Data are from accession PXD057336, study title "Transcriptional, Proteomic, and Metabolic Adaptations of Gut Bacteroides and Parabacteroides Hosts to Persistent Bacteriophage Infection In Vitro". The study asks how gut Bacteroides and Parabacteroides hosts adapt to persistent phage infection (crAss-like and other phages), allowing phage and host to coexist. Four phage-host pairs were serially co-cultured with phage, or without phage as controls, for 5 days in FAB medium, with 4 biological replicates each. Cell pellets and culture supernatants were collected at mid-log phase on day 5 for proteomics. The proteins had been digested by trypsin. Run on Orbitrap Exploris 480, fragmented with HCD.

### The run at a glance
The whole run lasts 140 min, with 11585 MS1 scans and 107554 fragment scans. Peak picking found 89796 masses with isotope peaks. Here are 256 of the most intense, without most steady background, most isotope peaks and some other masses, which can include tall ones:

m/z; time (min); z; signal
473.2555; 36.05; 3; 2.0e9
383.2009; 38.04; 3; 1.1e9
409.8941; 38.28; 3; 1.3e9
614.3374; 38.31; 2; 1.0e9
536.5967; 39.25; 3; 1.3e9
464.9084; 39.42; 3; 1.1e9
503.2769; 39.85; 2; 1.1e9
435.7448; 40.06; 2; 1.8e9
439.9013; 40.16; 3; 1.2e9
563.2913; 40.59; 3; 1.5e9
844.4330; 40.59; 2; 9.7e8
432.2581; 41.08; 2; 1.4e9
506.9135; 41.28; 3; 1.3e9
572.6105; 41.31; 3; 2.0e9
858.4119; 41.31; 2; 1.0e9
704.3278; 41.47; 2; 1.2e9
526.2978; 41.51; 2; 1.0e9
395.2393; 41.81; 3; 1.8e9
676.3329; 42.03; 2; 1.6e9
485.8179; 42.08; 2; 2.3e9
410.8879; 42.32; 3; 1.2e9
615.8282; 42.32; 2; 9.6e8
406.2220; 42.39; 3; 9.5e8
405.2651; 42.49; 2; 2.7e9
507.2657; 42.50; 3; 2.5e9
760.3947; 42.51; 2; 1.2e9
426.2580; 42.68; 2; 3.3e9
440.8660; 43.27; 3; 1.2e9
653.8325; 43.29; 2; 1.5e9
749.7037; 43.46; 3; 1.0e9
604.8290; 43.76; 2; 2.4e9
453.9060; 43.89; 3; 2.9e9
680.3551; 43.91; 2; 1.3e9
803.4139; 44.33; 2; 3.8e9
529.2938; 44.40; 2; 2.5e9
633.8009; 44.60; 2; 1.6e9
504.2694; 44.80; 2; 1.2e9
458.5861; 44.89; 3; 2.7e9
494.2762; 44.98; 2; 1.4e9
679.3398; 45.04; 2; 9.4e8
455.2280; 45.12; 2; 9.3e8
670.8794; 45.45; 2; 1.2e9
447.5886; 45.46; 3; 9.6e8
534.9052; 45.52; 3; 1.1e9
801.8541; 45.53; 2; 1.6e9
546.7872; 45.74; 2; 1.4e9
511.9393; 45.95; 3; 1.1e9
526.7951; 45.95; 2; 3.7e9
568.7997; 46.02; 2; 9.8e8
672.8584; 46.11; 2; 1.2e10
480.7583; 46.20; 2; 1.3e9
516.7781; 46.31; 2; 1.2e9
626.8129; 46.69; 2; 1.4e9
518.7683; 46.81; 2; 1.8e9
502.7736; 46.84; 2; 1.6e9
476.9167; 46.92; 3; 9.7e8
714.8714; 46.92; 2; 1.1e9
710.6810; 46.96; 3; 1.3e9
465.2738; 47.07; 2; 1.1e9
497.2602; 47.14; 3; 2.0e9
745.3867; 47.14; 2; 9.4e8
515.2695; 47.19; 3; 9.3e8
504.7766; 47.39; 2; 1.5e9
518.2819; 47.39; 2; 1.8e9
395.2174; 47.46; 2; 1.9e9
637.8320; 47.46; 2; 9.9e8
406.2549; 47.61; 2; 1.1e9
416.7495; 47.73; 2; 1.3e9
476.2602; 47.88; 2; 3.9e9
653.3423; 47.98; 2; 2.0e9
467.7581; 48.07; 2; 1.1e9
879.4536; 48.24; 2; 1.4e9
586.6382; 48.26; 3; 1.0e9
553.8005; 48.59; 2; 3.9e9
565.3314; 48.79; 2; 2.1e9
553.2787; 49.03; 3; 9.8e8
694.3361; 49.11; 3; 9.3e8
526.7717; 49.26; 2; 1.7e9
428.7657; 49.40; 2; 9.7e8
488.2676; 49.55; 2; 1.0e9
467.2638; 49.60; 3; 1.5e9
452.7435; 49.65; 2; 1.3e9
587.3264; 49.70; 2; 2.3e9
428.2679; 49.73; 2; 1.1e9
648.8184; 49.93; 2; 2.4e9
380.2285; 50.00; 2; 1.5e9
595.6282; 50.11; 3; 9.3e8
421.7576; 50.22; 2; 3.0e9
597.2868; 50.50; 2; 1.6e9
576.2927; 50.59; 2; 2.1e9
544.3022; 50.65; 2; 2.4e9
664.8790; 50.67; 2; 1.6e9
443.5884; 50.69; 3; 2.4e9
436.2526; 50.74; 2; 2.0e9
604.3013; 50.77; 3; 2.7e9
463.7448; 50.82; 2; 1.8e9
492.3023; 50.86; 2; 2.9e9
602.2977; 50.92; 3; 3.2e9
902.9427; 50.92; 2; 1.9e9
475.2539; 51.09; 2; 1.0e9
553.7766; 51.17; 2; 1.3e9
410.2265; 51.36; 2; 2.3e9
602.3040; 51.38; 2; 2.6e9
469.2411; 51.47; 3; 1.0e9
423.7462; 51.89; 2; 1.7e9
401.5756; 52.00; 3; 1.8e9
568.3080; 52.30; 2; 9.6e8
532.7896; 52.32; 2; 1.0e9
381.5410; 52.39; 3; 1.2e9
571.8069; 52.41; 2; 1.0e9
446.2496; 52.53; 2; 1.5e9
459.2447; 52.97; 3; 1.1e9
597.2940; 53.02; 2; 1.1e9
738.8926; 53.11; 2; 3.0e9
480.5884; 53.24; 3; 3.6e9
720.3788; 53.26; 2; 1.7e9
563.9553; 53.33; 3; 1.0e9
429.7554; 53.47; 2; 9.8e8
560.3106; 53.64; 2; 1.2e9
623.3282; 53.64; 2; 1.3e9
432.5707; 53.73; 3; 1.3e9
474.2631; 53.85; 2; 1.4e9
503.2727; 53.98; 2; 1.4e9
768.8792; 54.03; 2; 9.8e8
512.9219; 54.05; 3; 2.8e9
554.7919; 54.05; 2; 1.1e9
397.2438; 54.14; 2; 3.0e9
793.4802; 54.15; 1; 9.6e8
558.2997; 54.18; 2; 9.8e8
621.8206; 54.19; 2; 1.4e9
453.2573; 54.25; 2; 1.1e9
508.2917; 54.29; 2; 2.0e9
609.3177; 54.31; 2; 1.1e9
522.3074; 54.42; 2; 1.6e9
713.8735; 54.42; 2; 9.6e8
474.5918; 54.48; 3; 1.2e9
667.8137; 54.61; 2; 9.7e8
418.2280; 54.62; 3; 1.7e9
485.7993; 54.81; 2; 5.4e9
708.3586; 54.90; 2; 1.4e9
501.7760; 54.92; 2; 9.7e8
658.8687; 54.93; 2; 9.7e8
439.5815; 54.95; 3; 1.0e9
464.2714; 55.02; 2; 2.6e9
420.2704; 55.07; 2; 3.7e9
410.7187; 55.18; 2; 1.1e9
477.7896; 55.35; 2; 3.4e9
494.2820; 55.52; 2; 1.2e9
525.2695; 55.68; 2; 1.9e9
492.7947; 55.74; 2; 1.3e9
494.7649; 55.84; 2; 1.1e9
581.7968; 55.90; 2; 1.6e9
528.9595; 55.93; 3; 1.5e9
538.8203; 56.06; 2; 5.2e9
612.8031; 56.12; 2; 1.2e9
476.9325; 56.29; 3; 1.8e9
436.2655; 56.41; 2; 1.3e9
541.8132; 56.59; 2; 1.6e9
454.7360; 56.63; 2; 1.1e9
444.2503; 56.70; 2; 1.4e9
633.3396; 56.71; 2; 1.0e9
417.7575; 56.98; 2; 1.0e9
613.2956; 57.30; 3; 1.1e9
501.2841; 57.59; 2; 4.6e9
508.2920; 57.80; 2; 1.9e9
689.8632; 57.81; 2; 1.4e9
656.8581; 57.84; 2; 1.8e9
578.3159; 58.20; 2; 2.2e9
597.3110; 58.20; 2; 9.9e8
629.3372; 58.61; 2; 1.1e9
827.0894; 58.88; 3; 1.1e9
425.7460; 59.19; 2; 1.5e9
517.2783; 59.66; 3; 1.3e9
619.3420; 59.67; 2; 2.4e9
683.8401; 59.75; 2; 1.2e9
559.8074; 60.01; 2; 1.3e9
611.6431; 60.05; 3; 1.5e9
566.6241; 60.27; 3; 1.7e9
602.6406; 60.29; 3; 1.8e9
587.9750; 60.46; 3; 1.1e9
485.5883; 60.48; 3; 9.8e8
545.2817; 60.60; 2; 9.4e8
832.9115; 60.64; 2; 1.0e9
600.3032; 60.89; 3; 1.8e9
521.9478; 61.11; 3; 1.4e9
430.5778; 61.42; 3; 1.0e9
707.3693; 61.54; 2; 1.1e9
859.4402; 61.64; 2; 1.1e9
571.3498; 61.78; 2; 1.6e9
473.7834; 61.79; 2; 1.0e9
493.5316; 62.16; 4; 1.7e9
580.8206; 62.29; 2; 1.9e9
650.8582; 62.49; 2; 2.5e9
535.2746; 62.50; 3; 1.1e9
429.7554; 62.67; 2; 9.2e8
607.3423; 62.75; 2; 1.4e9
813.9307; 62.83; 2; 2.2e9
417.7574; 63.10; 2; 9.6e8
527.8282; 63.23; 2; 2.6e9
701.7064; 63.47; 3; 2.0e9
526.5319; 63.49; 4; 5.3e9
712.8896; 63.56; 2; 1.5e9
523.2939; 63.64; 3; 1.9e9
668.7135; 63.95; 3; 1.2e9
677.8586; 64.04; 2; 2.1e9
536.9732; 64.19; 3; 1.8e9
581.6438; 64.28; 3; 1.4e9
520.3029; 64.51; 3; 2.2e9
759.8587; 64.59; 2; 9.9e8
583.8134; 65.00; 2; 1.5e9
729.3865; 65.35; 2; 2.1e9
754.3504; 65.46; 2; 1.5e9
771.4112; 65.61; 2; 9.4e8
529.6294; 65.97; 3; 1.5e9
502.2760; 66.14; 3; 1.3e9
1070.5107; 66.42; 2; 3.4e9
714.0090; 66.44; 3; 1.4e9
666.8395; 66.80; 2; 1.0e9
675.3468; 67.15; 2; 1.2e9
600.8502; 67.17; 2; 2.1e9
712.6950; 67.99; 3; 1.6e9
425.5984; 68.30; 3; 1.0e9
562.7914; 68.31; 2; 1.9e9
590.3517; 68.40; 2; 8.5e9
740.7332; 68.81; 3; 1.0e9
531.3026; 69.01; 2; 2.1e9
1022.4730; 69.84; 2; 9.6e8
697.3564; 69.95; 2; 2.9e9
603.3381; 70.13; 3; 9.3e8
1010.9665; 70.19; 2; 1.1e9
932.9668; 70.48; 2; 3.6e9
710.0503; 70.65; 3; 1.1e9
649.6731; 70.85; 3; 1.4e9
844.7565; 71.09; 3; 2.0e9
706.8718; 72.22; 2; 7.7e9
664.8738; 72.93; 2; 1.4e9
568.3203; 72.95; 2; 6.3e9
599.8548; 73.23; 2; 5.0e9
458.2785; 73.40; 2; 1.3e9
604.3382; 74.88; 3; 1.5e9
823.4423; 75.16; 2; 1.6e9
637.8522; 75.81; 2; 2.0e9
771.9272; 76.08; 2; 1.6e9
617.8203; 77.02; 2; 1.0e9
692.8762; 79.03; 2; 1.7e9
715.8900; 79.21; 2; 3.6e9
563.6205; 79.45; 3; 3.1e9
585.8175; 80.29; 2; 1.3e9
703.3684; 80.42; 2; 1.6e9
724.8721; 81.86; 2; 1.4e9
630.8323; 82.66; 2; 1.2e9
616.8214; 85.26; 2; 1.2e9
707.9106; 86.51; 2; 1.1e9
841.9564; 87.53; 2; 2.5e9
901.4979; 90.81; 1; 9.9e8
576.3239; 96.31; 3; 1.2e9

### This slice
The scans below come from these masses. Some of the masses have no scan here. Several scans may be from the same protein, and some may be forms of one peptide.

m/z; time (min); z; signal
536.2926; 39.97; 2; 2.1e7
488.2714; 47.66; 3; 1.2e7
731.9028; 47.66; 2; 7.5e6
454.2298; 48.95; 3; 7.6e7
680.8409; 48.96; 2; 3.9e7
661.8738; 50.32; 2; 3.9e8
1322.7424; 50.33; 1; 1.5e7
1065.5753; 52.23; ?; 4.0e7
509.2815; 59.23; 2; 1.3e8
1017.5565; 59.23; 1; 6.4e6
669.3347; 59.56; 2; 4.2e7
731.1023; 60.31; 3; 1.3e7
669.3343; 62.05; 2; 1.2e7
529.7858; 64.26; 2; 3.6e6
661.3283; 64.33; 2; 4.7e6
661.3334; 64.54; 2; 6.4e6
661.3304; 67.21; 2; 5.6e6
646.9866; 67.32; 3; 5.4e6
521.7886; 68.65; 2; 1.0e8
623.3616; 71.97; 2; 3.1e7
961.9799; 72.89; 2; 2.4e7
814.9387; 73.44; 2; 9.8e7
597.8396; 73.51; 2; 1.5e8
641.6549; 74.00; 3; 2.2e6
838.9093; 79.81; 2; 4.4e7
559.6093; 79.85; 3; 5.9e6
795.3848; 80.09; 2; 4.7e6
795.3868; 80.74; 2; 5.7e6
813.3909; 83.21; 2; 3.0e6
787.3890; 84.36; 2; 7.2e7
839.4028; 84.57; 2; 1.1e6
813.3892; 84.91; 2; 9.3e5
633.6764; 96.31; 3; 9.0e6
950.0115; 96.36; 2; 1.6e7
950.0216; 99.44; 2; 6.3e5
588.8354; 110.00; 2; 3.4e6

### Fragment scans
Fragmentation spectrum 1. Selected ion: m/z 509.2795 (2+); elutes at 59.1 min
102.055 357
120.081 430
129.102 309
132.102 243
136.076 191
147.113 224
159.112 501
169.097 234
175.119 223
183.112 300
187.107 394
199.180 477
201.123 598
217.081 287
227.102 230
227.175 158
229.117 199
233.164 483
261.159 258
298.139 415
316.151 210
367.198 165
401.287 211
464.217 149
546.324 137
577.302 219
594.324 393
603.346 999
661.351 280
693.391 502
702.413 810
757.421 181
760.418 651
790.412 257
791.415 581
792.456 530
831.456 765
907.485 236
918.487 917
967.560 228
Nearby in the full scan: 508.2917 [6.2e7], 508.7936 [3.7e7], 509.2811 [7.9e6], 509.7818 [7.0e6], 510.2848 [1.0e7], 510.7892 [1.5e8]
Best match: VSEVSDILR
Assignment confidence: 0.99
Peak annotations: {"603.346": "y5", "918.487": "y8", "702.413": "y6", "831.456": "y7", "159.112": "a2", "298.139": "b3-H2O", "187.107": "b2", "102.055": "imm(E)", "169.097": "b2-H2O", "175.119": "y1", "401.287": "y3", "316.151": "b3"}

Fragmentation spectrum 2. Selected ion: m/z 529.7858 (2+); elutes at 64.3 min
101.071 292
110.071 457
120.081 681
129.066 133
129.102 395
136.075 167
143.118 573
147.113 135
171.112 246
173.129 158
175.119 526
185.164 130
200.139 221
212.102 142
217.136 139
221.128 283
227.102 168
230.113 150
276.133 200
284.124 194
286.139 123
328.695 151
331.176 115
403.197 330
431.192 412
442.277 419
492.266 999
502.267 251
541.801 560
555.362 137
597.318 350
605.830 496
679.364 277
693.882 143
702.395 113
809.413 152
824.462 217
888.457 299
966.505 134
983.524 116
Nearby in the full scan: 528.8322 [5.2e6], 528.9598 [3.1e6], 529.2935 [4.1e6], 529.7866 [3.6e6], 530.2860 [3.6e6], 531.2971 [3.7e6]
Best match: AVDAM(+15.99)IPIGR
Assignment confidence: 0.99
Peak annotations: {"143.118": "a2", "175.119": "y1", "442.277": "y4", "888.457": "y8", "171.112": "b2", "824.462": "y8-CH4SO", "555.362": "y5", "286.139": "b3", "702.395": "y6"}

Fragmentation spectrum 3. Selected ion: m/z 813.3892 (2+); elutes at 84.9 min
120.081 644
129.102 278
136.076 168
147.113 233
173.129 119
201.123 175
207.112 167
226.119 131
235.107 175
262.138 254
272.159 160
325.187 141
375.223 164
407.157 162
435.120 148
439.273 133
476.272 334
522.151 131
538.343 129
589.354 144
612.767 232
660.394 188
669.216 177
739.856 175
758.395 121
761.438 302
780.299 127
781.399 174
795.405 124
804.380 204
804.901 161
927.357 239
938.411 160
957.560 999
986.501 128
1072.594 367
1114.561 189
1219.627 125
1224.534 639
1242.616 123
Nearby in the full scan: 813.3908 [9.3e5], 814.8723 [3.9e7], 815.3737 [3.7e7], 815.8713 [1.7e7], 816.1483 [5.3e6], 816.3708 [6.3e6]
Best match: FSGDM(+15.99)DPVTALTIDK
Assignment confidence: 0.99
Peak annotations: {"957.560": "y9", "120.081": "imm(F)", "1072.594": "y10", "476.272": "y4", "761.438": "y7", "129.102": "y1-H2O", "262.138": "y2", "147.113": "y1", "804.380": "prec-H2O++", "660.394": "y6", "669.216": "b6", "201.123": "int VT", "235.107": "b2", "739.856": "y14++", "207.112": "a2", "375.223": "y3", "407.157": "b4", "272.159": "int VTA", "435.120": "int GDM(+15.99)D", "589.354": "y5", "1219.627": "y11", "173.129": "int VT-CO"}

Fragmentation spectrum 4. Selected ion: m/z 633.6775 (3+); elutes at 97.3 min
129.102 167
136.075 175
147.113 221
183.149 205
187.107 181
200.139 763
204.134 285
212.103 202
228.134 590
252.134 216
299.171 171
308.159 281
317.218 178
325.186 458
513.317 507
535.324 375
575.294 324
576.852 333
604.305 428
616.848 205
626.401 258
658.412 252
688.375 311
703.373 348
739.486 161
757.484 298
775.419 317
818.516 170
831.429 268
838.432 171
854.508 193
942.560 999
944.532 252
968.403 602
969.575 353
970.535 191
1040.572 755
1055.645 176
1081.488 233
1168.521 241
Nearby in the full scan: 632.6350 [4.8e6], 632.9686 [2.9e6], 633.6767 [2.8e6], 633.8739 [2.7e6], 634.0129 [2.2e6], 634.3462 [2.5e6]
Best match: VQLDEIGTVLQVSDGVAR
Assignment confidence: 0.90
Peak annotations: {"200.139": "a2", "228.134": "b2", "604.305": "y6", "703.373": "y7", "831.429": "y8", "838.432": "b8-H2O"}
Likely co-fragmented peptide: NPIGQVIDILGK, charge 2, m/z 633.87; its peaks: y1 147.113, y2 204.134, b2 212.103, y3 317.218, b3 325.186, y6 658.412, y7 757.484, y9 942.560, y10 1055.645

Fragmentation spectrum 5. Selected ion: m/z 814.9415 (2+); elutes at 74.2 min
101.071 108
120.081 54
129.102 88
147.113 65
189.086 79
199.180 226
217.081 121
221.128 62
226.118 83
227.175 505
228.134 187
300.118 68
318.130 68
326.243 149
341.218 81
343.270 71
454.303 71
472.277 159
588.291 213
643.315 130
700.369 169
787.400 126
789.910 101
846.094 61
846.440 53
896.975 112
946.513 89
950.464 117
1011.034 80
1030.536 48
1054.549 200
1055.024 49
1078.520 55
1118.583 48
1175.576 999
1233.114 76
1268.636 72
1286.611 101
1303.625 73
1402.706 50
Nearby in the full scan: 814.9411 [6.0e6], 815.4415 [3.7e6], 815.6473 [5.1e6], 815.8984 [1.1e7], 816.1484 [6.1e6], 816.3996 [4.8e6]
Best match: LLVQPQYSPMPVEK
Assignment confidence: 0.99
Peak annotations: {"1175.576": "y10", "227.175": "b2", "199.180": "a2", "588.291": "y10++", "228.134": "int VQ", "700.369": "y6", "472.277": "y4", "326.243": "b3", "643.315": "y11-H2O++", "787.400": "y7", "950.464": "y8", "101.071": "imm(Q)", "1286.611": "y11-NH3", "129.102": "y1-H2O", "226.118": "int QP", "341.218": "int LVQ", "1303.625": "y11", "454.303": "b4", "147.113": "y1", "1078.520": "y9", "1402.706": "y12"}

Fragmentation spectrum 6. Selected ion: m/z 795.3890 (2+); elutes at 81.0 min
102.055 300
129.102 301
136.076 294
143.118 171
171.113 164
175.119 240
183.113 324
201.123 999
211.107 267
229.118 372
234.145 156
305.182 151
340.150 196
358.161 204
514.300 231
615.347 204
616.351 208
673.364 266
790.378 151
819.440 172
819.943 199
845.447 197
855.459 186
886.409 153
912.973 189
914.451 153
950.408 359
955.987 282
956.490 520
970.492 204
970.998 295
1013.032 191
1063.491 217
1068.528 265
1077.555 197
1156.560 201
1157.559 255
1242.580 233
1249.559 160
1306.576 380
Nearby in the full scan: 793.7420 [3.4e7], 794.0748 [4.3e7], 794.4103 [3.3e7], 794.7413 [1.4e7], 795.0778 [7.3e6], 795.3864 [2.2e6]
Best match: GLIGGELC(+57.02)EM(+15.99)PLER
Assignment confidence: 0.99
Peak annotations: {"1306.576": "y11", "950.408": "y7", "102.055": "imm(E)", "175.119": "y1", "1242.580": "y11-CH4SO", "514.300": "y4", "1063.491": "y8", "143.118": "a2", "171.113": "b2", "1249.559": "y10", "886.409": "y7-CH4SO", "790.378": "y6"}

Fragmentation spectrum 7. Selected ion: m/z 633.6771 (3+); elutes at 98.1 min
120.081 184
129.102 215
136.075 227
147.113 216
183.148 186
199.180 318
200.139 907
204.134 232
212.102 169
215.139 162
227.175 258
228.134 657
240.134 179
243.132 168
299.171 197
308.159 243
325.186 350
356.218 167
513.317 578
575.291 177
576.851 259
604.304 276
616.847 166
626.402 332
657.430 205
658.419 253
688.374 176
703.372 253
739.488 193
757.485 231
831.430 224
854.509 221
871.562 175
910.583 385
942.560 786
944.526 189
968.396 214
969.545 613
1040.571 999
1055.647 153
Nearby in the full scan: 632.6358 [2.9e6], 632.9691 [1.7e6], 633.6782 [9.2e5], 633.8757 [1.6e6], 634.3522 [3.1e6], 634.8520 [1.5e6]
The same precursor as scan 4. Recurring here: that scan's b2, y6, y7 and y8.
Best match: VQLDEIGTVLQVSDGVAR
Assignment confidence: 0.90
Peak annotations: {"200.139": "a2", "228.134": "b2", "604.304": "y6", "703.372": "y7", "831.430": "y8"}
Likely co-fragmented peptide: NPIGQVIDILGK, charge 2, m/z 633.87; its peaks: y1 147.113, y2 204.134, b2 212.102, b3 325.186, y7 757.485, y9 942.560, y10 1055.647

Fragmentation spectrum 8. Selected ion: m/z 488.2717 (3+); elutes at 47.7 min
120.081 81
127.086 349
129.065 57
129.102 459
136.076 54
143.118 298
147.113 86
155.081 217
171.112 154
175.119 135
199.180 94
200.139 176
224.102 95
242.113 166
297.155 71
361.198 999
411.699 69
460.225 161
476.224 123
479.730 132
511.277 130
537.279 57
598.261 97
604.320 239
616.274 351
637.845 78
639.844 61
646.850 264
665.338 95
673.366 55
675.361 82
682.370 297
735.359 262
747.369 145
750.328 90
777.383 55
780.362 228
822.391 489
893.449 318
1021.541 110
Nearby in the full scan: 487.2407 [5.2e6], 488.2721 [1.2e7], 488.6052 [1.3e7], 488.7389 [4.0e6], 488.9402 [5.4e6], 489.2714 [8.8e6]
Best match: VAGTLKIDQAQYR
Assignment confidence: 0.99
Peak annotations: {"893.449": "y7", "143.118": "a2", "682.370": "y12++", "646.850": "y11++", "780.362": "y6", "200.139": "a3", "171.112": "b2", "175.119": "y1", "511.277": "y8++", "1021.541": "y8", "665.338": "y5", "637.845": "y11-H2O++", "537.279": "y4", "673.366": "y12-H2O++", "136.076": "imm(Y)"}

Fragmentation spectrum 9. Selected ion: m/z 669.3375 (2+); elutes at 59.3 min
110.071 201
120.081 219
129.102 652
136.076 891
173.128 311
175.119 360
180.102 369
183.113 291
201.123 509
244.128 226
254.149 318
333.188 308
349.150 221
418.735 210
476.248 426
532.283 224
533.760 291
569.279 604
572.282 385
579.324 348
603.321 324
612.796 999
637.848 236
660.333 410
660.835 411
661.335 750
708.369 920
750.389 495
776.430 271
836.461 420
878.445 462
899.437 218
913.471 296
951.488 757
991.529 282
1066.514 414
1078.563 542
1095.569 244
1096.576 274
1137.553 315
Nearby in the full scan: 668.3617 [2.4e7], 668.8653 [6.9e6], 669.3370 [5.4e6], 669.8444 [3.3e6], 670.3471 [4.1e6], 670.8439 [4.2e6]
Best match: IASIM(+15.99)AGEGM(+15.99)LGR
Assignment confidence: 0.30
Close rivals: ISSDFKAVEDAR (0.25); ISAIM(+15.99)AGEGM(+15.99)LGR (0.15)
Peak annotations, assuming the first: {"612.796": "y12++", "1066.514": "y10", "660.835": "prec-NH3++", "660.333": "b7", "175.119": "y1", "603.321": "b6", "254.149": "b3-H2O", "533.760": "y10++", "532.283": "b5"}

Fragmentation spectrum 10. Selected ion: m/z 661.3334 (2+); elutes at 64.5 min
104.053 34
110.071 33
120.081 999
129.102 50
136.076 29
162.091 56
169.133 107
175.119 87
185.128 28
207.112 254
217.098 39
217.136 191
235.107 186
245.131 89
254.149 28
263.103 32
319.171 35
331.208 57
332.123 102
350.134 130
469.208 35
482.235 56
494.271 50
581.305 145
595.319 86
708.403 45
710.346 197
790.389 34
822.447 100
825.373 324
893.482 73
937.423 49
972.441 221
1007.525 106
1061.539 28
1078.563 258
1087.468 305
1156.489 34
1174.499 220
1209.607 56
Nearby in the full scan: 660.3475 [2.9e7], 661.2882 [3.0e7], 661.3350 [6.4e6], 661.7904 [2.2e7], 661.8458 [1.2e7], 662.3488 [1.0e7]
Best match: IASIM(+15.99)AGEGMLGR
Assignment confidence: 0.90
Peak annotations: {"175.119": "y1", "937.423": "y9", "790.389": "y8", "104.053": "imm(M)", "185.128": "b2", "254.149": "b3-H2O"}
Likely co-fragmented peptide: FSDFDESYGVR, charge 2, m/z 661.29; its peaks: b2 235.107, y3 331.208, b3 350.134, y4 494.271, y5 581.305, y6 710.346, y7 825.373, y8 972.441, y9 1087.468, y10 1174.499

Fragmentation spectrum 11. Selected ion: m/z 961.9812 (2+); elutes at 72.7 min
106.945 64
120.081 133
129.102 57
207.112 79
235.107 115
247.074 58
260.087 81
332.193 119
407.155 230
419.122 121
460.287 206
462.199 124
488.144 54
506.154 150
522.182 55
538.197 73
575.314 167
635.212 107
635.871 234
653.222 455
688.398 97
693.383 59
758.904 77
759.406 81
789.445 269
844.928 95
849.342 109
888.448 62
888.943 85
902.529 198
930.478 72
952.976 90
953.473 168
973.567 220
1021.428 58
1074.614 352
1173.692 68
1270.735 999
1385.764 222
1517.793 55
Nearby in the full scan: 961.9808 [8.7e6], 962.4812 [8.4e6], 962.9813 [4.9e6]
Against scan 3, the neutral mass is about 297.18 Da heavier. Shared peaks include scan 3's b2 and b4. Shifted by that mass, divided by the ion's charge: that scan's y14++ to 888.448 (y17++ here).
Best match: FSGDMDPVTALTIDKGQK
Assignment confidence: 0.99
Peak annotations: {"1270.735": "y12", "653.222": "b6", "1074.614": "y10", "789.445": "y7", "635.871": "y12++", "407.155": "b4", "1385.764": "y13", "973.567": "y9", "460.287": "y4", "902.529": "y8", "953.473": "prec-NH3++", "575.314": "y5", "120.081": "imm(F)", "419.122": "int GDMD", "332.193": "y3", "235.107": "b2", "849.342": "b8", "635.212": "b6-H2O", "688.398": "y6", "844.928": "y16++", "952.976": "prec-H2O++", "888.943": "y17++ isotope", "260.087": "int SGD", "759.406": "y14++ isotope", "207.112": "a2", "758.904": "y14++", "538.197": "b5", "1173.692": "y11", "888.448": "y17++", "693.383": "y13++", "1021.428": "b10", "247.074": "int DM", "129.102": "y1-H2O"}

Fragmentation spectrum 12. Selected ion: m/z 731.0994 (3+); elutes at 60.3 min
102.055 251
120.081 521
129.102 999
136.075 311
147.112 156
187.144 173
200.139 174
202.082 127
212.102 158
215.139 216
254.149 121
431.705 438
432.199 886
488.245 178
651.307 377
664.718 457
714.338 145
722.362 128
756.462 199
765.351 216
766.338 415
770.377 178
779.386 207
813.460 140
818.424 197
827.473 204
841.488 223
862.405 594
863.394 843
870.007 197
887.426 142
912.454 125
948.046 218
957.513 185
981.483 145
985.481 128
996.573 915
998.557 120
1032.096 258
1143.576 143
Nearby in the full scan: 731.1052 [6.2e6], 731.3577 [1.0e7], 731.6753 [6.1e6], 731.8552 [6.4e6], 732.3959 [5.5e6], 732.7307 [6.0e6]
Best match: KAPGVIFRQPVNQPLQTGLK
Assignment confidence: 0.90
Peak annotations: {"129.102": "y1-H2O", "996.573": "y18++", "120.081": "imm(F)", "664.718": "y18+++", "1032.096": "y19++", "948.046": "y17++", "756.462": "y7", "870.007": "y15++", "200.139": "b2", "147.112": "y1", "813.460": "y14++", "254.149": "int PGV", "998.557": "y9"}
Likely co-fragmented peptide: ITNAGVLESHPHDVSITSEAPNYSRPE, charge 4, m/z 730.85; its peaks: b2 215.139, y4 488.245, y5 651.307, y6 765.351, y7 862.405

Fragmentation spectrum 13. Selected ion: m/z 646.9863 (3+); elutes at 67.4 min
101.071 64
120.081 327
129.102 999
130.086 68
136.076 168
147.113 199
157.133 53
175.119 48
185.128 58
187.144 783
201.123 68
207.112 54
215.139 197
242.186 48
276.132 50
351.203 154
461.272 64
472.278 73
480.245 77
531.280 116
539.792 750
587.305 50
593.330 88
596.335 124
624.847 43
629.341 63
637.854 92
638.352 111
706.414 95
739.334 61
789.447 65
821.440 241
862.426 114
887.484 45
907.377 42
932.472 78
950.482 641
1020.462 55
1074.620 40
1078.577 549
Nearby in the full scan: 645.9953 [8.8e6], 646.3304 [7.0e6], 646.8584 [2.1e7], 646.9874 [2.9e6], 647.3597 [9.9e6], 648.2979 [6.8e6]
Relative to scan 3, the neutral mass is about 313.17 Da heavier. Recurring here: that scan's y1. Moved by the same mass: that scan's y4 to 789.447 (y7 here), y7 to 1074.620 (y10 here).
Best match: FSGDM(+15.99)DPVTALTIDKGQK
Assignment confidence: 0.60
Peak annotations: {"129.102": "y1-H2O", "120.081": "imm(F)", "147.113": "y1", "130.086": "y1-NH3", "789.447": "y7", "101.071": "imm(Q)", "207.112": "a2", "1074.620": "y10"}
Likely co-fragmented peptide: TLKEDILEGFK, charge 2, m/z 646.86; its peaks: b2 215.139, y3 351.203, b4 472.278, y4 480.245, b5 587.305, y5 593.330, y6 706.414, y7 821.440, y8 950.482, y9 1078.577

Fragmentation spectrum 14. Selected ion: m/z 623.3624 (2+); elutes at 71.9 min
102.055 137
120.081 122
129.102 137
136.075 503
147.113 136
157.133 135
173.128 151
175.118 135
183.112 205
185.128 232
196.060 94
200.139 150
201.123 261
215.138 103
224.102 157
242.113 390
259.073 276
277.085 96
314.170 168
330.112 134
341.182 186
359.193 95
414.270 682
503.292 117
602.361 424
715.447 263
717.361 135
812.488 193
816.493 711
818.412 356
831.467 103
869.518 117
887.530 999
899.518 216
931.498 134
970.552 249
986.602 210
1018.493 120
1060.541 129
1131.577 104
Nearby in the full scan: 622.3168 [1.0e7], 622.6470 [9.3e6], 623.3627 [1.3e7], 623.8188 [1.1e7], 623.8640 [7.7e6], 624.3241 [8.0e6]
Best match: ASTVATIVNTLR
Assignment confidence: 0.99
Peak annotations: {"887.530": "y8", "816.493": "y7", "602.361": "y5", "242.113": "b3-H2O", "715.447": "y6", "986.602": "y9", "341.182": "b4-H2O", "175.118": "y1", "503.292": "y4", "869.518": "y8-H2O", "359.193": "b4"}

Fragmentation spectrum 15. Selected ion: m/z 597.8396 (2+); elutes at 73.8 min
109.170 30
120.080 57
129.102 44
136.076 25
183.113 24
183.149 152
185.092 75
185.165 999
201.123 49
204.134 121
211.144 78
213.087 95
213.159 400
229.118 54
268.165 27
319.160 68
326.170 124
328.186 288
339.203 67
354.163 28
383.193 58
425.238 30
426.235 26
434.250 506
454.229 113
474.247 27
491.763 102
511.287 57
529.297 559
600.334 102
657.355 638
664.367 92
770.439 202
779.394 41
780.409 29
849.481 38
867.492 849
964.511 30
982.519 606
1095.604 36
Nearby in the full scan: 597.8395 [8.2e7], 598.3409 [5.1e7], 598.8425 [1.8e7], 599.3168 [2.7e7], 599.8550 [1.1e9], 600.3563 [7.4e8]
Best match: VIDPLGAPLDGK
Assignment confidence: 0.99
Peak annotations: {"185.165": "a2", "867.492": "y9", "657.355": "y7", "982.519": "y10", "529.297": "y5", "434.250": "y9++", "213.159": "b2", "328.186": "b3", "770.439": "y8", "183.149": "int PL-CO", "326.170": "int IDP", "204.134": "y2", "491.763": "y10++", "600.334": "y6", "213.087": "int DP", "211.144": "int PL", "185.092": "int DP-CO", "319.160": "y3", "339.203": "int PLGA", "383.193": "int DPLG", "511.287": "y5-H2O", "229.118": "int ID", "201.123": "int ID-CO", "129.102": "y1-H2O", "849.481": "y9-H2O", "1095.604": "y11", "425.238": "b4", "964.511": "y10-H2O", "268.165": "int PLG"}

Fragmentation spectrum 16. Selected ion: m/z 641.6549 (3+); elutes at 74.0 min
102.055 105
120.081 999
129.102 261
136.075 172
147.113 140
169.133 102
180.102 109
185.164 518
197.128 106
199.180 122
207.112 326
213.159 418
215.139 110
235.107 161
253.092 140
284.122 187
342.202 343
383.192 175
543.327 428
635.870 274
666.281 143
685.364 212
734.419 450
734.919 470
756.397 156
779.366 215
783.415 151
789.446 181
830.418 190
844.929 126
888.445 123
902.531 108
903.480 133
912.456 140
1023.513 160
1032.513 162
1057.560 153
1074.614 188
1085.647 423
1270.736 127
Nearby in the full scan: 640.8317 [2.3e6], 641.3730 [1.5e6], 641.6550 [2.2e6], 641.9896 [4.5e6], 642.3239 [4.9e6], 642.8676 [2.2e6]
Same neutral mass as scan 11, at another charge. Recurring here: that scan's b2, y7, y8, y10, y12, y12++, y16++ and y17++.
Best match: FSGDMDPVTALTIDKGQK
Assignment confidence: 0.90
Peak annotations: {"120.081": "imm(F)", "207.112": "a2", "635.870": "y12++", "129.102": "y1-H2O", "1074.614": "y10", "789.446": "y7", "235.107": "b2", "147.113": "y1", "1270.736": "y12", "844.929": "y16++", "888.445": "y17++", "902.531": "y8"}

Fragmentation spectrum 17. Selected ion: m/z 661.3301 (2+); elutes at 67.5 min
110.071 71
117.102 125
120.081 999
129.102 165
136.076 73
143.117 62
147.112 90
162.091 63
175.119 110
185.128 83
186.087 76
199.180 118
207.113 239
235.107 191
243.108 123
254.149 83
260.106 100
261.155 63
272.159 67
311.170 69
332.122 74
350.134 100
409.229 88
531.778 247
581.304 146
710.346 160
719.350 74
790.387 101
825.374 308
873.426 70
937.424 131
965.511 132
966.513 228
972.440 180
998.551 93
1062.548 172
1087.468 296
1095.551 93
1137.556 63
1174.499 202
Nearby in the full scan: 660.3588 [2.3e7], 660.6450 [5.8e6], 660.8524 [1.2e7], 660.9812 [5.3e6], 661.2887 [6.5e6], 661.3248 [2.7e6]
The same precursor as scan 10, but 3 min later. Shared peaks include scan 10's b2, y1, y8 and y9.
Best match: IASIM(+15.99)AGEGMLGR
Assignment confidence: 0.90
Peak annotations: {"937.424": "y9", "175.119": "y1", "790.387": "y8", "254.149": "b3-H2O", "185.128": "b2", "719.350": "y7", "873.426": "y9-CH4SO", "272.159": "b3"}
Likely co-fragmented peptide: FSDFDESYGVR, charge 2, m/z 661.29; its peaks: b2 235.107, b3 350.134, y5 581.304, y6 710.346, y7 825.374, y8 972.440, y9 1087.468, y10 1174.499

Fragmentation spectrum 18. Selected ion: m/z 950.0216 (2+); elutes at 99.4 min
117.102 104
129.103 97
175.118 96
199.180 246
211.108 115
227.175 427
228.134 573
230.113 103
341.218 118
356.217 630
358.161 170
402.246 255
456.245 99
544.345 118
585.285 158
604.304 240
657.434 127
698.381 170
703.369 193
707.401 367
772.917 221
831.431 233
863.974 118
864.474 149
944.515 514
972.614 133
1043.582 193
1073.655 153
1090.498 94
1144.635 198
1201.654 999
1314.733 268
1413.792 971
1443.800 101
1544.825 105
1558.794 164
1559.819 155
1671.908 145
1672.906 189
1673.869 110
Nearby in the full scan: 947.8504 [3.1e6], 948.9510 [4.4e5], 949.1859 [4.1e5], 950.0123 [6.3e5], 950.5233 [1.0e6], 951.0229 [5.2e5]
Same neutral mass as scan 4, at another charge, but 2 min later. Recurring here: scan 4's b2, y6, y7 and y8.
Best match: VQLDEIGTVLQVSDGVAR
Assignment confidence: 0.90
Peak annotations: {"1201.654": "y12", "228.134": "b2", "944.515": "y9", "1314.733": "y13", "402.246": "y4", "604.304": "y6", "831.431": "y8", "1144.635": "y11", "703.369": "y7", "1043.582": "y10", "1672.906": "y16 isotope", "358.161": "int LDE", "1558.794": "y15", "585.285": "b5", "1671.908": "y16", "341.218": "b3", "211.108": "b2-NH3", "456.245": "b4", "175.118": "y1"}
Likely co-fragmented peptide: ILEMPDQTTTIILQGVK, charge 2, m/z 950.52; its peaks: b2 227.175, b3 356.217, y5 544.345, y9 972.614, y10 1073.655, y13 1413.792, y14 1544.825, y15 1673.869

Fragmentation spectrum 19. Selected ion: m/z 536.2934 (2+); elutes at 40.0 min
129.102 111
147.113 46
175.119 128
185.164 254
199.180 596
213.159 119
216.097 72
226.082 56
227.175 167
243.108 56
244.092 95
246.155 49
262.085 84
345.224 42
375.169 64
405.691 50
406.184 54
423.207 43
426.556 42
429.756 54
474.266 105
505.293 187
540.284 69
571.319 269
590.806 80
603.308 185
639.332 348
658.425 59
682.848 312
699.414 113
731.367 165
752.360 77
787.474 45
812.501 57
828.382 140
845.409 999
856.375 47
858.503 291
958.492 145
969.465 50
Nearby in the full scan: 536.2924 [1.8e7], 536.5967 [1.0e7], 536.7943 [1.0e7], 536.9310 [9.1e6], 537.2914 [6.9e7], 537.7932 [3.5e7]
Best match: IINQEEVAR
Assignment confidence: 0.99
Peak annotations: {"845.409": "y7", "199.180": "a2", "603.308": "y5", "227.175": "b2", "731.367": "y6", "958.492": "y8", "828.382": "y7-NH3", "175.119": "y1", "474.266": "y4", "243.108": "int NQ", "246.155": "y2", "423.207": "y7++", "345.224": "y3"}
Likely co-fragmented peptide: M(+15.99)NIKPLADR, charge 2, m/z 537.29; its peaks: b2 262.085, b3 375.169, y5 571.319, y6 699.414, y7 812.501

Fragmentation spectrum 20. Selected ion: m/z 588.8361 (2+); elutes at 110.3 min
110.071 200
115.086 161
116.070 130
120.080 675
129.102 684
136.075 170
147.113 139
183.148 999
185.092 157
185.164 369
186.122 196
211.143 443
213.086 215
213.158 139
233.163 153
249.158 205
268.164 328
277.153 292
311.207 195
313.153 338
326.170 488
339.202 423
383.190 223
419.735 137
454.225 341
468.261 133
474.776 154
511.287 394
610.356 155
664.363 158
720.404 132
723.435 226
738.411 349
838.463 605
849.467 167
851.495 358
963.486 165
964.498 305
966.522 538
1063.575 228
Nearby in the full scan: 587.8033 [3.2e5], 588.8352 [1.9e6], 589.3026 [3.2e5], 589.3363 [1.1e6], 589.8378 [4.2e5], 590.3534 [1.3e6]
Best match: VIDPLGAPLD(-18.01)GK
Assignment confidence: 0.30
Peak annotations: {"129.102": "y1-H2O", "511.287": "y5", "185.164": "a2", "964.498": "y10", "186.122": "y2-H2O", "849.467": "y9", "213.158": "b2", "147.113": "y1"}

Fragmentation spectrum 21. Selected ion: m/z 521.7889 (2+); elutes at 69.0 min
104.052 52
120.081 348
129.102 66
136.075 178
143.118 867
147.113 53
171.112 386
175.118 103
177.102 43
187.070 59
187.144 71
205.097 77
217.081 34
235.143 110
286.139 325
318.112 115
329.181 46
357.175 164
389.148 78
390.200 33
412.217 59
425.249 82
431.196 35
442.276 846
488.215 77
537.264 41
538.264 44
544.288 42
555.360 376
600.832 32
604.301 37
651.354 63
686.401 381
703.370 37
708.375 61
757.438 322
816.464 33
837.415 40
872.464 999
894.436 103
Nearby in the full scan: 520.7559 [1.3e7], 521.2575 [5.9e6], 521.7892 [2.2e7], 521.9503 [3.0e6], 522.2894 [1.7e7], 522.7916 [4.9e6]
Compared with scan 2, this peptide measures about 15.99 Da lighter. Shared peaks include that scan's b2, b3, y1, y4 and y5. Moved by the same mass: that scan's y6 to 686.401, y8 to 872.464.
Best match: AVDAMIPIGR
Assignment confidence: 0.99
Peak annotations: {"872.464": "y8", "143.118": "a2", "442.276": "y4", "171.112": "b2", "686.401": "y6", "555.360": "y5", "286.139": "b3", "757.438": "y7", "357.175": "b4", "318.112": "int DAM", "175.118": "y1", "425.249": "y4-NH3", "488.215": "b5", "187.070": "int DA", "104.052": "imm(M)", "329.181": "a4", "431.196": "int DAMI"}

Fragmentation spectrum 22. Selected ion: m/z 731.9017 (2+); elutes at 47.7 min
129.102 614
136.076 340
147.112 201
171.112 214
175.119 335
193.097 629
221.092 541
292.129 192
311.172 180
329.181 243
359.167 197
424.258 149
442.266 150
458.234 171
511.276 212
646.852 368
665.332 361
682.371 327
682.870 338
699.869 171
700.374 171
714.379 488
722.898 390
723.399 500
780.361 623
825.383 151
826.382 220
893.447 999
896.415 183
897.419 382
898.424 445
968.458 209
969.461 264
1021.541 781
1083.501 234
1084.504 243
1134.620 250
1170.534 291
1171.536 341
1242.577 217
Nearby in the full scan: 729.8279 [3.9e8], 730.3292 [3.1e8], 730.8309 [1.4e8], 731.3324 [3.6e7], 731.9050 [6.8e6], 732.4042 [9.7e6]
The same neutral mass as scan 8, in a different charge state and at about the same time. Recurring here: scan 8's y1, y5, y6, y7, y8, y8++, y11++ and y12++.
Best match: VAGTLKIDQAQYR
Assignment confidence: 0.99
Peak annotations: {"893.447": "y7", "1021.541": "y8", "780.361": "y6", "723.399": "prec-H2O++ isotope", "722.898": "prec-H2O++", "646.852": "y11++", "665.332": "y5", "136.076": "imm(Y)", "682.870": "y12++ isotope", "175.119": "y1", "682.371": "y12++", "1134.620": "y9", "329.181": "b4", "171.112": "b2", "511.276": "y8++", "292.129": "int QY", "311.172": "b4-H2O", "442.266": "b5", "424.258": "b5-H2O"}

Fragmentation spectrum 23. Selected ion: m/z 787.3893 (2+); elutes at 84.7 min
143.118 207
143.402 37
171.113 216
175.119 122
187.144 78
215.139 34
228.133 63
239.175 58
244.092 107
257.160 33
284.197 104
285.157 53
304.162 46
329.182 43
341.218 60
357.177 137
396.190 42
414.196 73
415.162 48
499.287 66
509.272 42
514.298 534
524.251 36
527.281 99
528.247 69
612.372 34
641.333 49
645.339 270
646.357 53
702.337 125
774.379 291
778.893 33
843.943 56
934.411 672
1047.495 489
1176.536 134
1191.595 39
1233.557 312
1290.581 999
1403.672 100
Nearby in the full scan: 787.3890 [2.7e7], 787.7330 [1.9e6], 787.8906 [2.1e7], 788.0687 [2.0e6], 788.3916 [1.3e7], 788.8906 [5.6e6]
Compared with scan 6, the neutral mass is about 16.00 Da lighter. The peaks in common include that scan's b2, y1 and y4. Shifted by that mass: that scan's y6 to 774.379, y7 to 934.411, y8 to 1047.495, y10 to 1233.557, y11 to 1290.581.
Best match: GLIGGELC(+57.02)EMPLER
Assignment confidence: 0.99
Peak annotations: {"1290.581": "y11", "934.411": "y7", "514.298": "y4", "1047.495": "y8", "1233.557": "y10", "774.379": "y6", "645.339": "y5", "171.113": "b2", "143.118": "a2", "357.177": "int IGGE", "1176.536": "y9", "702.337": "y12++", "175.119": "y1", "244.092": "int GGE", "284.197": "b3", "1403.672": "y12", "527.281": "b6", "499.287": "a6", "228.133": "int IGG", "341.218": "b4", "304.162": "y2", "509.272": "b6-H2O", "524.251": "y8++"}

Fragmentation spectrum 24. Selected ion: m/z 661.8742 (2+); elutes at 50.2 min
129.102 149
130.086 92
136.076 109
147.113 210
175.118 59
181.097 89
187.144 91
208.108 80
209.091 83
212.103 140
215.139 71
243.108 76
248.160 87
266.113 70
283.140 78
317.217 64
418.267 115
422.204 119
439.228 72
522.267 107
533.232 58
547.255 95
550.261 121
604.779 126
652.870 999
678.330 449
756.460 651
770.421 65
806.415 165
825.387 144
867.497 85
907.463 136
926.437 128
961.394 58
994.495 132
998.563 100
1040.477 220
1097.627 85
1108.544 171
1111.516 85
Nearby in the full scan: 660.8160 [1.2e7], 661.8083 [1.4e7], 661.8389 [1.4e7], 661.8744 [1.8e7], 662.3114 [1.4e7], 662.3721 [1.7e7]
Relative to scan 12, this peptide measures about 868.54 Da lighter. Recurring here: scan 12's y1, y7 and y9.
Best match: QPVNQPLQTGLK
Assignment confidence: 0.99
Peak annotations: {"652.870": "prec-H2O++", "756.460": "y7", "147.113": "y1", "129.102": "y1-H2O", "550.261": "b5-NH3", "422.204": "b4-NH3", "418.267": "y4", "998.563": "y9", "130.086": "y1-NH3", "867.497": "y8-NH3", "1097.627": "y10", "209.091": "b2-NH3", "208.108": "b2-H2O", "243.108": "int NQ", "439.228": "b4", "317.217": "y3"}
Likely co-fragmented peptide: NPANTFPYENR, charge 2, m/z 661.81; its peaks: y1 175.118, b2 212.103, b3 283.140, y6 825.387, y7 926.437, y8 1040.477, y9 1111.516

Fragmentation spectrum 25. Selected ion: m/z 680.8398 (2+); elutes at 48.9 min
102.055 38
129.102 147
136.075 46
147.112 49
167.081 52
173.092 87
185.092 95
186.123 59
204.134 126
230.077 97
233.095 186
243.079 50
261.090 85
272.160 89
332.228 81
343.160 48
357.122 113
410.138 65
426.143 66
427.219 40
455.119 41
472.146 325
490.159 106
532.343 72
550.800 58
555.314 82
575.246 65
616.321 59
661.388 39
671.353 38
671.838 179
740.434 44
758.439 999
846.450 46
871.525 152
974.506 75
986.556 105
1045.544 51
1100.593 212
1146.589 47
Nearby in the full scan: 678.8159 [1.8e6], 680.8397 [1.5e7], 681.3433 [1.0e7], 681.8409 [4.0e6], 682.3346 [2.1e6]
Best match: EMNDLPESLKGK
Assignment confidence: 0.99
Peak annotations: {"758.439": "y7", "472.146": "b4-H2O", "1100.593": "y10", "233.095": "a2", "671.838": "prec-H2O++", "871.525": "y8", "129.102": "y1-H2O", "204.134": "y2", "357.122": "b3-H2O", "490.159": "b4", "986.556": "y9", "230.077": "int ND", "261.090": "b2", "555.314": "int PESLK", "332.228": "y3", "532.343": "y5", "186.123": "y2-H2O", "616.321": "y11++", "550.800": "y10++", "243.079": "b2-H2O", "147.112": "y1", "343.160": "int NDL", "740.434": "y7-H2O", "427.219": "int LPES", "661.388": "y6", "102.055": "a1"}

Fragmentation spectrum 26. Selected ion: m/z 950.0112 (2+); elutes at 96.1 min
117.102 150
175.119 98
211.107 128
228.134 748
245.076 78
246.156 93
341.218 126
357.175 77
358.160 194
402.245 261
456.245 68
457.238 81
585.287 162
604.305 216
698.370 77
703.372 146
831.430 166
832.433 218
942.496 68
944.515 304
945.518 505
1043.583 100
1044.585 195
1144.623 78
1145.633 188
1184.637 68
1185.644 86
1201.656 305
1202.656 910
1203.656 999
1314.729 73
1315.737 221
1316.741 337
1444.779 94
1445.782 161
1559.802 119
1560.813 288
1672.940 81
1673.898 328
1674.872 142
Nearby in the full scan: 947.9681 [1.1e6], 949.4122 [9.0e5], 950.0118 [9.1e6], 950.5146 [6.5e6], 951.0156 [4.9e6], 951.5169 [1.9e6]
Same neutral mass as scan 7, at another charge, but 2 min earlier. Recurring here: scan 7's b2, y6, y7 and y8.
Best match: VQLDEIGTVLQVSDGVAR
Assignment confidence: 0.99
Peak annotations: {"228.134": "b2", "1201.656": "y12", "944.515": "y9", "402.245": "y4", "604.305": "y6", "358.160": "int LDE", "831.430": "y8", "585.287": "b5", "703.372": "y7", "211.107": "b2-NH3", "341.218": "b3", "1043.583": "y10", "175.119": "y1", "246.156": "y2", "1144.623": "y11", "698.370": "b6", "357.175": "int QLD", "1314.729": "y13", "456.245": "b4"}

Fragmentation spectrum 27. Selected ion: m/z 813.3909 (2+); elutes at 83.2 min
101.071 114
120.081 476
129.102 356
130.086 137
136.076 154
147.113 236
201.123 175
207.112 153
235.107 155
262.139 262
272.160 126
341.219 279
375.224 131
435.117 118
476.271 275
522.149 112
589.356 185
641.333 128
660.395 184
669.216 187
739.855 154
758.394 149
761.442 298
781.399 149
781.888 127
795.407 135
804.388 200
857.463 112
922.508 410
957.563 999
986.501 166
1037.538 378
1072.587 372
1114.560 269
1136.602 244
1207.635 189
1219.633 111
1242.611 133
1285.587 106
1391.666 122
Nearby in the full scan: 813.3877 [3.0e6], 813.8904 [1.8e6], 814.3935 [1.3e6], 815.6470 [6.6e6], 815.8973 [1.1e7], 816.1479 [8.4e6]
Same precursor as scan 3, but 2 min earlier. The peaks in common include scan 3's y4, y5, y6, y7, y9, y10, y11 and y14++.
Best match: FSGDM(+15.99)DPVTALTIDK
Assignment confidence: 0.99
Peak annotations: {"957.563": "y9", "120.081": "imm(F)", "1072.587": "y10", "129.102": "y1-H2O", "761.442": "y7", "476.271": "y4", "262.139": "y2", "147.113": "y1", "804.388": "prec-H2O++", "669.216": "b6", "589.356": "y5", "660.395": "y6", "201.123": "int VT", "235.107": "b2", "739.855": "y14++", "207.112": "a2", "130.086": "y1-NH3", "375.224": "y3", "272.160": "int VTA", "1391.666": "y13", "435.117": "int GDM(+15.99)D", "1219.633": "y11"}

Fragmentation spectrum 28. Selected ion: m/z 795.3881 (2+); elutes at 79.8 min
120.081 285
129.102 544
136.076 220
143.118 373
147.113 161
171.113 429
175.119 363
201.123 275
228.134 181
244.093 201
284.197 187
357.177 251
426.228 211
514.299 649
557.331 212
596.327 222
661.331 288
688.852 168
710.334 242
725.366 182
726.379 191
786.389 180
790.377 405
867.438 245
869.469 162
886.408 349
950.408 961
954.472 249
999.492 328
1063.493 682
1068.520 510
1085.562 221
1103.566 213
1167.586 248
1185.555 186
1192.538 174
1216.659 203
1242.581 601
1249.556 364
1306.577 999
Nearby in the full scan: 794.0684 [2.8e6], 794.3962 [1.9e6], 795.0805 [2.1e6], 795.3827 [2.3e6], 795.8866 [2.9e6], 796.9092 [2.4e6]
The same precursor as scan 6. The peaks in common include scan 6's b2, y1, y4, y6, y7, y8, y10 and y11.
Best match: GLIGGELC(+57.02)EM(+15.99)PLER
Assignment confidence: 0.99
Peak annotations: {"1306.577": "y11", "950.408": "y7", "1063.493": "y8", "514.299": "y4", "1242.581": "y11-CH4SO", "171.113": "b2", "790.377": "y6", "143.118": "a2", "1249.556": "y10", "175.119": "y1", "886.408": "y7-CH4SO", "999.492": "y8-CH4SO", "661.331": "y5", "357.177": "int IGGE", "710.334": "y12++", "244.093": "int GGE", "726.379": "y6-CH4SO", "284.197": "b3", "1185.555": "y10-CH4SO", "228.134": "int IGG", "786.389": "prec-H2O++", "1192.538": "y9"}

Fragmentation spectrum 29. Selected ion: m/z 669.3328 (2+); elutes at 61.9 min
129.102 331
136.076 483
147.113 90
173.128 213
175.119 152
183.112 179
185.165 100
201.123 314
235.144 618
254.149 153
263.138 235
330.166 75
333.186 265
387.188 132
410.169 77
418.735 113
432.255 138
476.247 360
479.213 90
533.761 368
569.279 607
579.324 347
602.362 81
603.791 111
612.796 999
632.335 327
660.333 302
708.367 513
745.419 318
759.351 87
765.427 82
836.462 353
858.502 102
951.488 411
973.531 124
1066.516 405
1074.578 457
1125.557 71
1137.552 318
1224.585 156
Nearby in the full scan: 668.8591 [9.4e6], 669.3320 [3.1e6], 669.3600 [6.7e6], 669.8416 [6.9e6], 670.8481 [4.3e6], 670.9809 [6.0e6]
Best match: ISAIM(+15.99)AGEGM(+15.99)LGR
Assignment confidence: 0.35
Close rivals: LSYLNDEQEVK (0.10); IASIM(+15.99)AGEGM(+15.99)LGR (0.10)
Peak annotations, assuming the first: {"612.796": "y12++", "569.279": "y11++", "1066.516": "y10", "533.761": "y10++", "1137.552": "y11", "201.123": "b2", "173.128": "a2", "183.112": "b2-H2O", "1224.585": "y12", "254.149": "b3-H2O", "175.119": "y1", "603.791": "y12-H2O++"}

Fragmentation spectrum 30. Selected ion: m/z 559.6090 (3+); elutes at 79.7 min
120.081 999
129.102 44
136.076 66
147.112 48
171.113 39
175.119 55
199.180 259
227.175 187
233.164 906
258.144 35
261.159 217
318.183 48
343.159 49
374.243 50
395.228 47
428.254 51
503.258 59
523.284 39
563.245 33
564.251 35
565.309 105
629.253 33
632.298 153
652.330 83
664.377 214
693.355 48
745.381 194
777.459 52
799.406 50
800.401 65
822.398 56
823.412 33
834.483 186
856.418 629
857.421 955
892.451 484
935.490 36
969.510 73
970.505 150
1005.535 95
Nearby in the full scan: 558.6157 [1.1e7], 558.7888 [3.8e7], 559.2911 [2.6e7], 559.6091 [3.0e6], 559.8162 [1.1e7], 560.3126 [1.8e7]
Best match: NAEANELLEFDNGIK
Assignment confidence: 0.90
Peak annotations: {"120.081": "imm(F)", "822.398": "y7", "693.355": "y6", "147.112": "y1", "129.102": "y1-H2O", "935.490": "y8", "629.253": "b6"}
Likely co-fragmented peptide: FLGFEQTFK, charge 2, m/z 558.79; its peaks: b2 261.159, b3 318.183, y3 395.228, y4 523.284, y5 652.330, y7 856.418

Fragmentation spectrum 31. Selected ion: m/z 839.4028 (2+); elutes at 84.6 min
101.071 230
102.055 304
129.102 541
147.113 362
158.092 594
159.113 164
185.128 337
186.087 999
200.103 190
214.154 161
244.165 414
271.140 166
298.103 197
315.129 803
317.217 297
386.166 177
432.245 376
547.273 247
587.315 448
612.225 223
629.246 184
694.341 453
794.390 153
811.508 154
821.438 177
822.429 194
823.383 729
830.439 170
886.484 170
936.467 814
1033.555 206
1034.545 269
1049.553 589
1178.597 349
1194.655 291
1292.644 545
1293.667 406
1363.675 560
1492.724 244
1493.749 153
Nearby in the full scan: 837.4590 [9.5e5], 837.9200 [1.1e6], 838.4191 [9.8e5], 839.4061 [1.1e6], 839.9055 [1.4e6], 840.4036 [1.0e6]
Compared with scan 30, the neutral mass is about 0.99 Da heavier. Recurring here: scan 30's b6 and y1. Shifted by that mass: that scan's y6 to 694.341, y7 to 823.383, y8 to 936.467.
Best match: NAEANELLEFDN(+0.98)GIK
Assignment confidence: 0.99
Peak annotations: {"186.087": "b2", "936.467": "y8", "315.129": "b3", "823.383": "y7", "158.092": "a2", "1049.553": "y9", "1363.675": "y12", "1292.644": "y11", "129.102": "y1-H2O", "694.341": "y6", "432.245": "y4", "147.113": "y1", "1178.597": "y10", "102.055": "imm(E)", "317.217": "y3", "547.273": "y5", "1492.724": "y13", "612.225": "b6-NH3", "298.103": "b3-NH3", "629.246": "b6", "386.166": "b4"}

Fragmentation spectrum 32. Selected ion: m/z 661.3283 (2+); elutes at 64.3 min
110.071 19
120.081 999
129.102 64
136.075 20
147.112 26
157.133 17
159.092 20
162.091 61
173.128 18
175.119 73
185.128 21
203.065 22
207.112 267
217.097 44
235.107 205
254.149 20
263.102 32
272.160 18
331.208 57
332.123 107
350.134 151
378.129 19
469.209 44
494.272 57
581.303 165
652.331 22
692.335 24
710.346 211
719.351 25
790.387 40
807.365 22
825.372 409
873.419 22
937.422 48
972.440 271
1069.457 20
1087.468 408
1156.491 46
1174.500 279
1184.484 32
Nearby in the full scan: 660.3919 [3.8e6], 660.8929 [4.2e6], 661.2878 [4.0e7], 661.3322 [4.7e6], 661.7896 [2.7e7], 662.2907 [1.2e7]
The same precursor as scan 17, but 3 min earlier. The peaks in common include that scan's b2, b3, y1, y7, y8 and y9.
Best match: IASIM(+15.99)AGEGMLGR
Assignment confidence: 0.90
Peak annotations: {"175.119": "y1", "937.422": "y9", "790.387": "y8", "719.351": "y7", "652.331": "prec-H2O++", "873.419": "y9-CH4SO", "185.128": "b2", "254.149": "b3-H2O", "272.160": "b3", "157.133": "a2"}
Likely co-fragmented peptide: FSDFDESYGVR, charge 2, m/z 661.29; its peaks: b2 235.107, y3 331.208, b3 350.134, y4 494.272, y5 581.303, y6 710.346, y7 825.372, y8 972.440, y9 1087.468, y10 1174.500

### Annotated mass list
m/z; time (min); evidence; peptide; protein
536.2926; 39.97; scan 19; IINQEEVAR; atpA
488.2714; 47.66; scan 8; VAGTLKIDQAQYR; atpA
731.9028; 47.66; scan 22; VAGTLKIDQAQYR; atpA
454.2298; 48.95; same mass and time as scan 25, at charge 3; EMNDLPESLKGK; atpA
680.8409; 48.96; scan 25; EMNDLPESLKGK; atpA
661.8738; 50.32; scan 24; QPVNQPLQTGLK; atpA
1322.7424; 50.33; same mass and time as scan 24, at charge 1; QPVNQPLQTGLK; atpA
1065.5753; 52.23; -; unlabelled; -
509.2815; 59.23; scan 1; VSEVSDILR; atpA
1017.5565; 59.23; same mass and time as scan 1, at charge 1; VSEVSDILR; atpA
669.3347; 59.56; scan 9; IASIM(+15.99)AGEGM(+15.99)LGR (only a guess); atpA, if the peptide is right
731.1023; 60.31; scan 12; KAPGVIFRQPVNQPLQTGLK; atpA
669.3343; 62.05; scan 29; ISAIM(+15.99)AGEGM(+15.99)LGR (only a guess); -
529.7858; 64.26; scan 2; AVDAM(+15.99)IPIGR; atpA
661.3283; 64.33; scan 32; IASIM(+15.99)AGEGMLGR; atpA
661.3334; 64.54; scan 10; IASIM(+15.99)AGEGMLGR; atpA
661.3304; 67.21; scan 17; IASIM(+15.99)AGEGMLGR; atpA
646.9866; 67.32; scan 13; FSGDM(+15.99)DPVTALTIDKGQK (uncertain); atpA, if the peptide is right
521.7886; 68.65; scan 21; AVDAMIPIGR; atpA
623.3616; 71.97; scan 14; ASTVATIVNTLR; atpA
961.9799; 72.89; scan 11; FSGDMDPVTALTIDKGQK; atpA
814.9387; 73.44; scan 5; LLVQPQYSPMPVEK; atpA
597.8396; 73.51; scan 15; VIDPLGAPLDGK; atpA
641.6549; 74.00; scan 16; FSGDMDPVTALTIDKGQK; atpA
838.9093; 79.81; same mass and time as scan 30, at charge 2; NAEANELLEFDNGIK; atpA
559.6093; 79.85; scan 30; NAEANELLEFDNGIK; atpA
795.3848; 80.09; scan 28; GLIGGELC(+57.02)EM(+15.99)PLER; atpA
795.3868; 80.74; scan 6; GLIGGELC(+57.02)EM(+15.99)PLER; atpA
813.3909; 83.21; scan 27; FSGDM(+15.99)DPVTALTIDK; atpA
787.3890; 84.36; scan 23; GLIGGELC(+57.02)EMPLER; atpA
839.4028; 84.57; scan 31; NAEANELLEFDN(+0.98)GIK; atpA
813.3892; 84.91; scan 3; FSGDM(+15.99)DPVTALTIDK; atpA
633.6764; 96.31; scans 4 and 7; VQLDEIGTVLQVSDGVAR; atpA
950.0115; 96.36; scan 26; VQLDEIGTVLQVSDGVAR; atpA
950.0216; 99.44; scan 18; VQLDEIGTVLQVSDGVAR; atpA
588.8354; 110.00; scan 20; VIDPLGAPLD(-18.01)GK (only a guess); atpA, if the peptide is right

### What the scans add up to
- Scans 1, 2, 3, 4, 5, 6, 7, 8, 10, 11, 12, 14, 15, 16, 17, 18, 19, 21, 22, 23, 24, 25, 26, 27, 28, 30, 31 and 32: 16 peptides of ATP synthase subunit alpha (atpA, A0A6N2U709, Bacteroides intestinalis). These scans cover residues 7-15, 25-42, 48-62, 96-164, 210-221, 312-332, 404-416, 424-441 and 445-458 of its 528 residues. Scans 9, 13 and 20 may belong here too.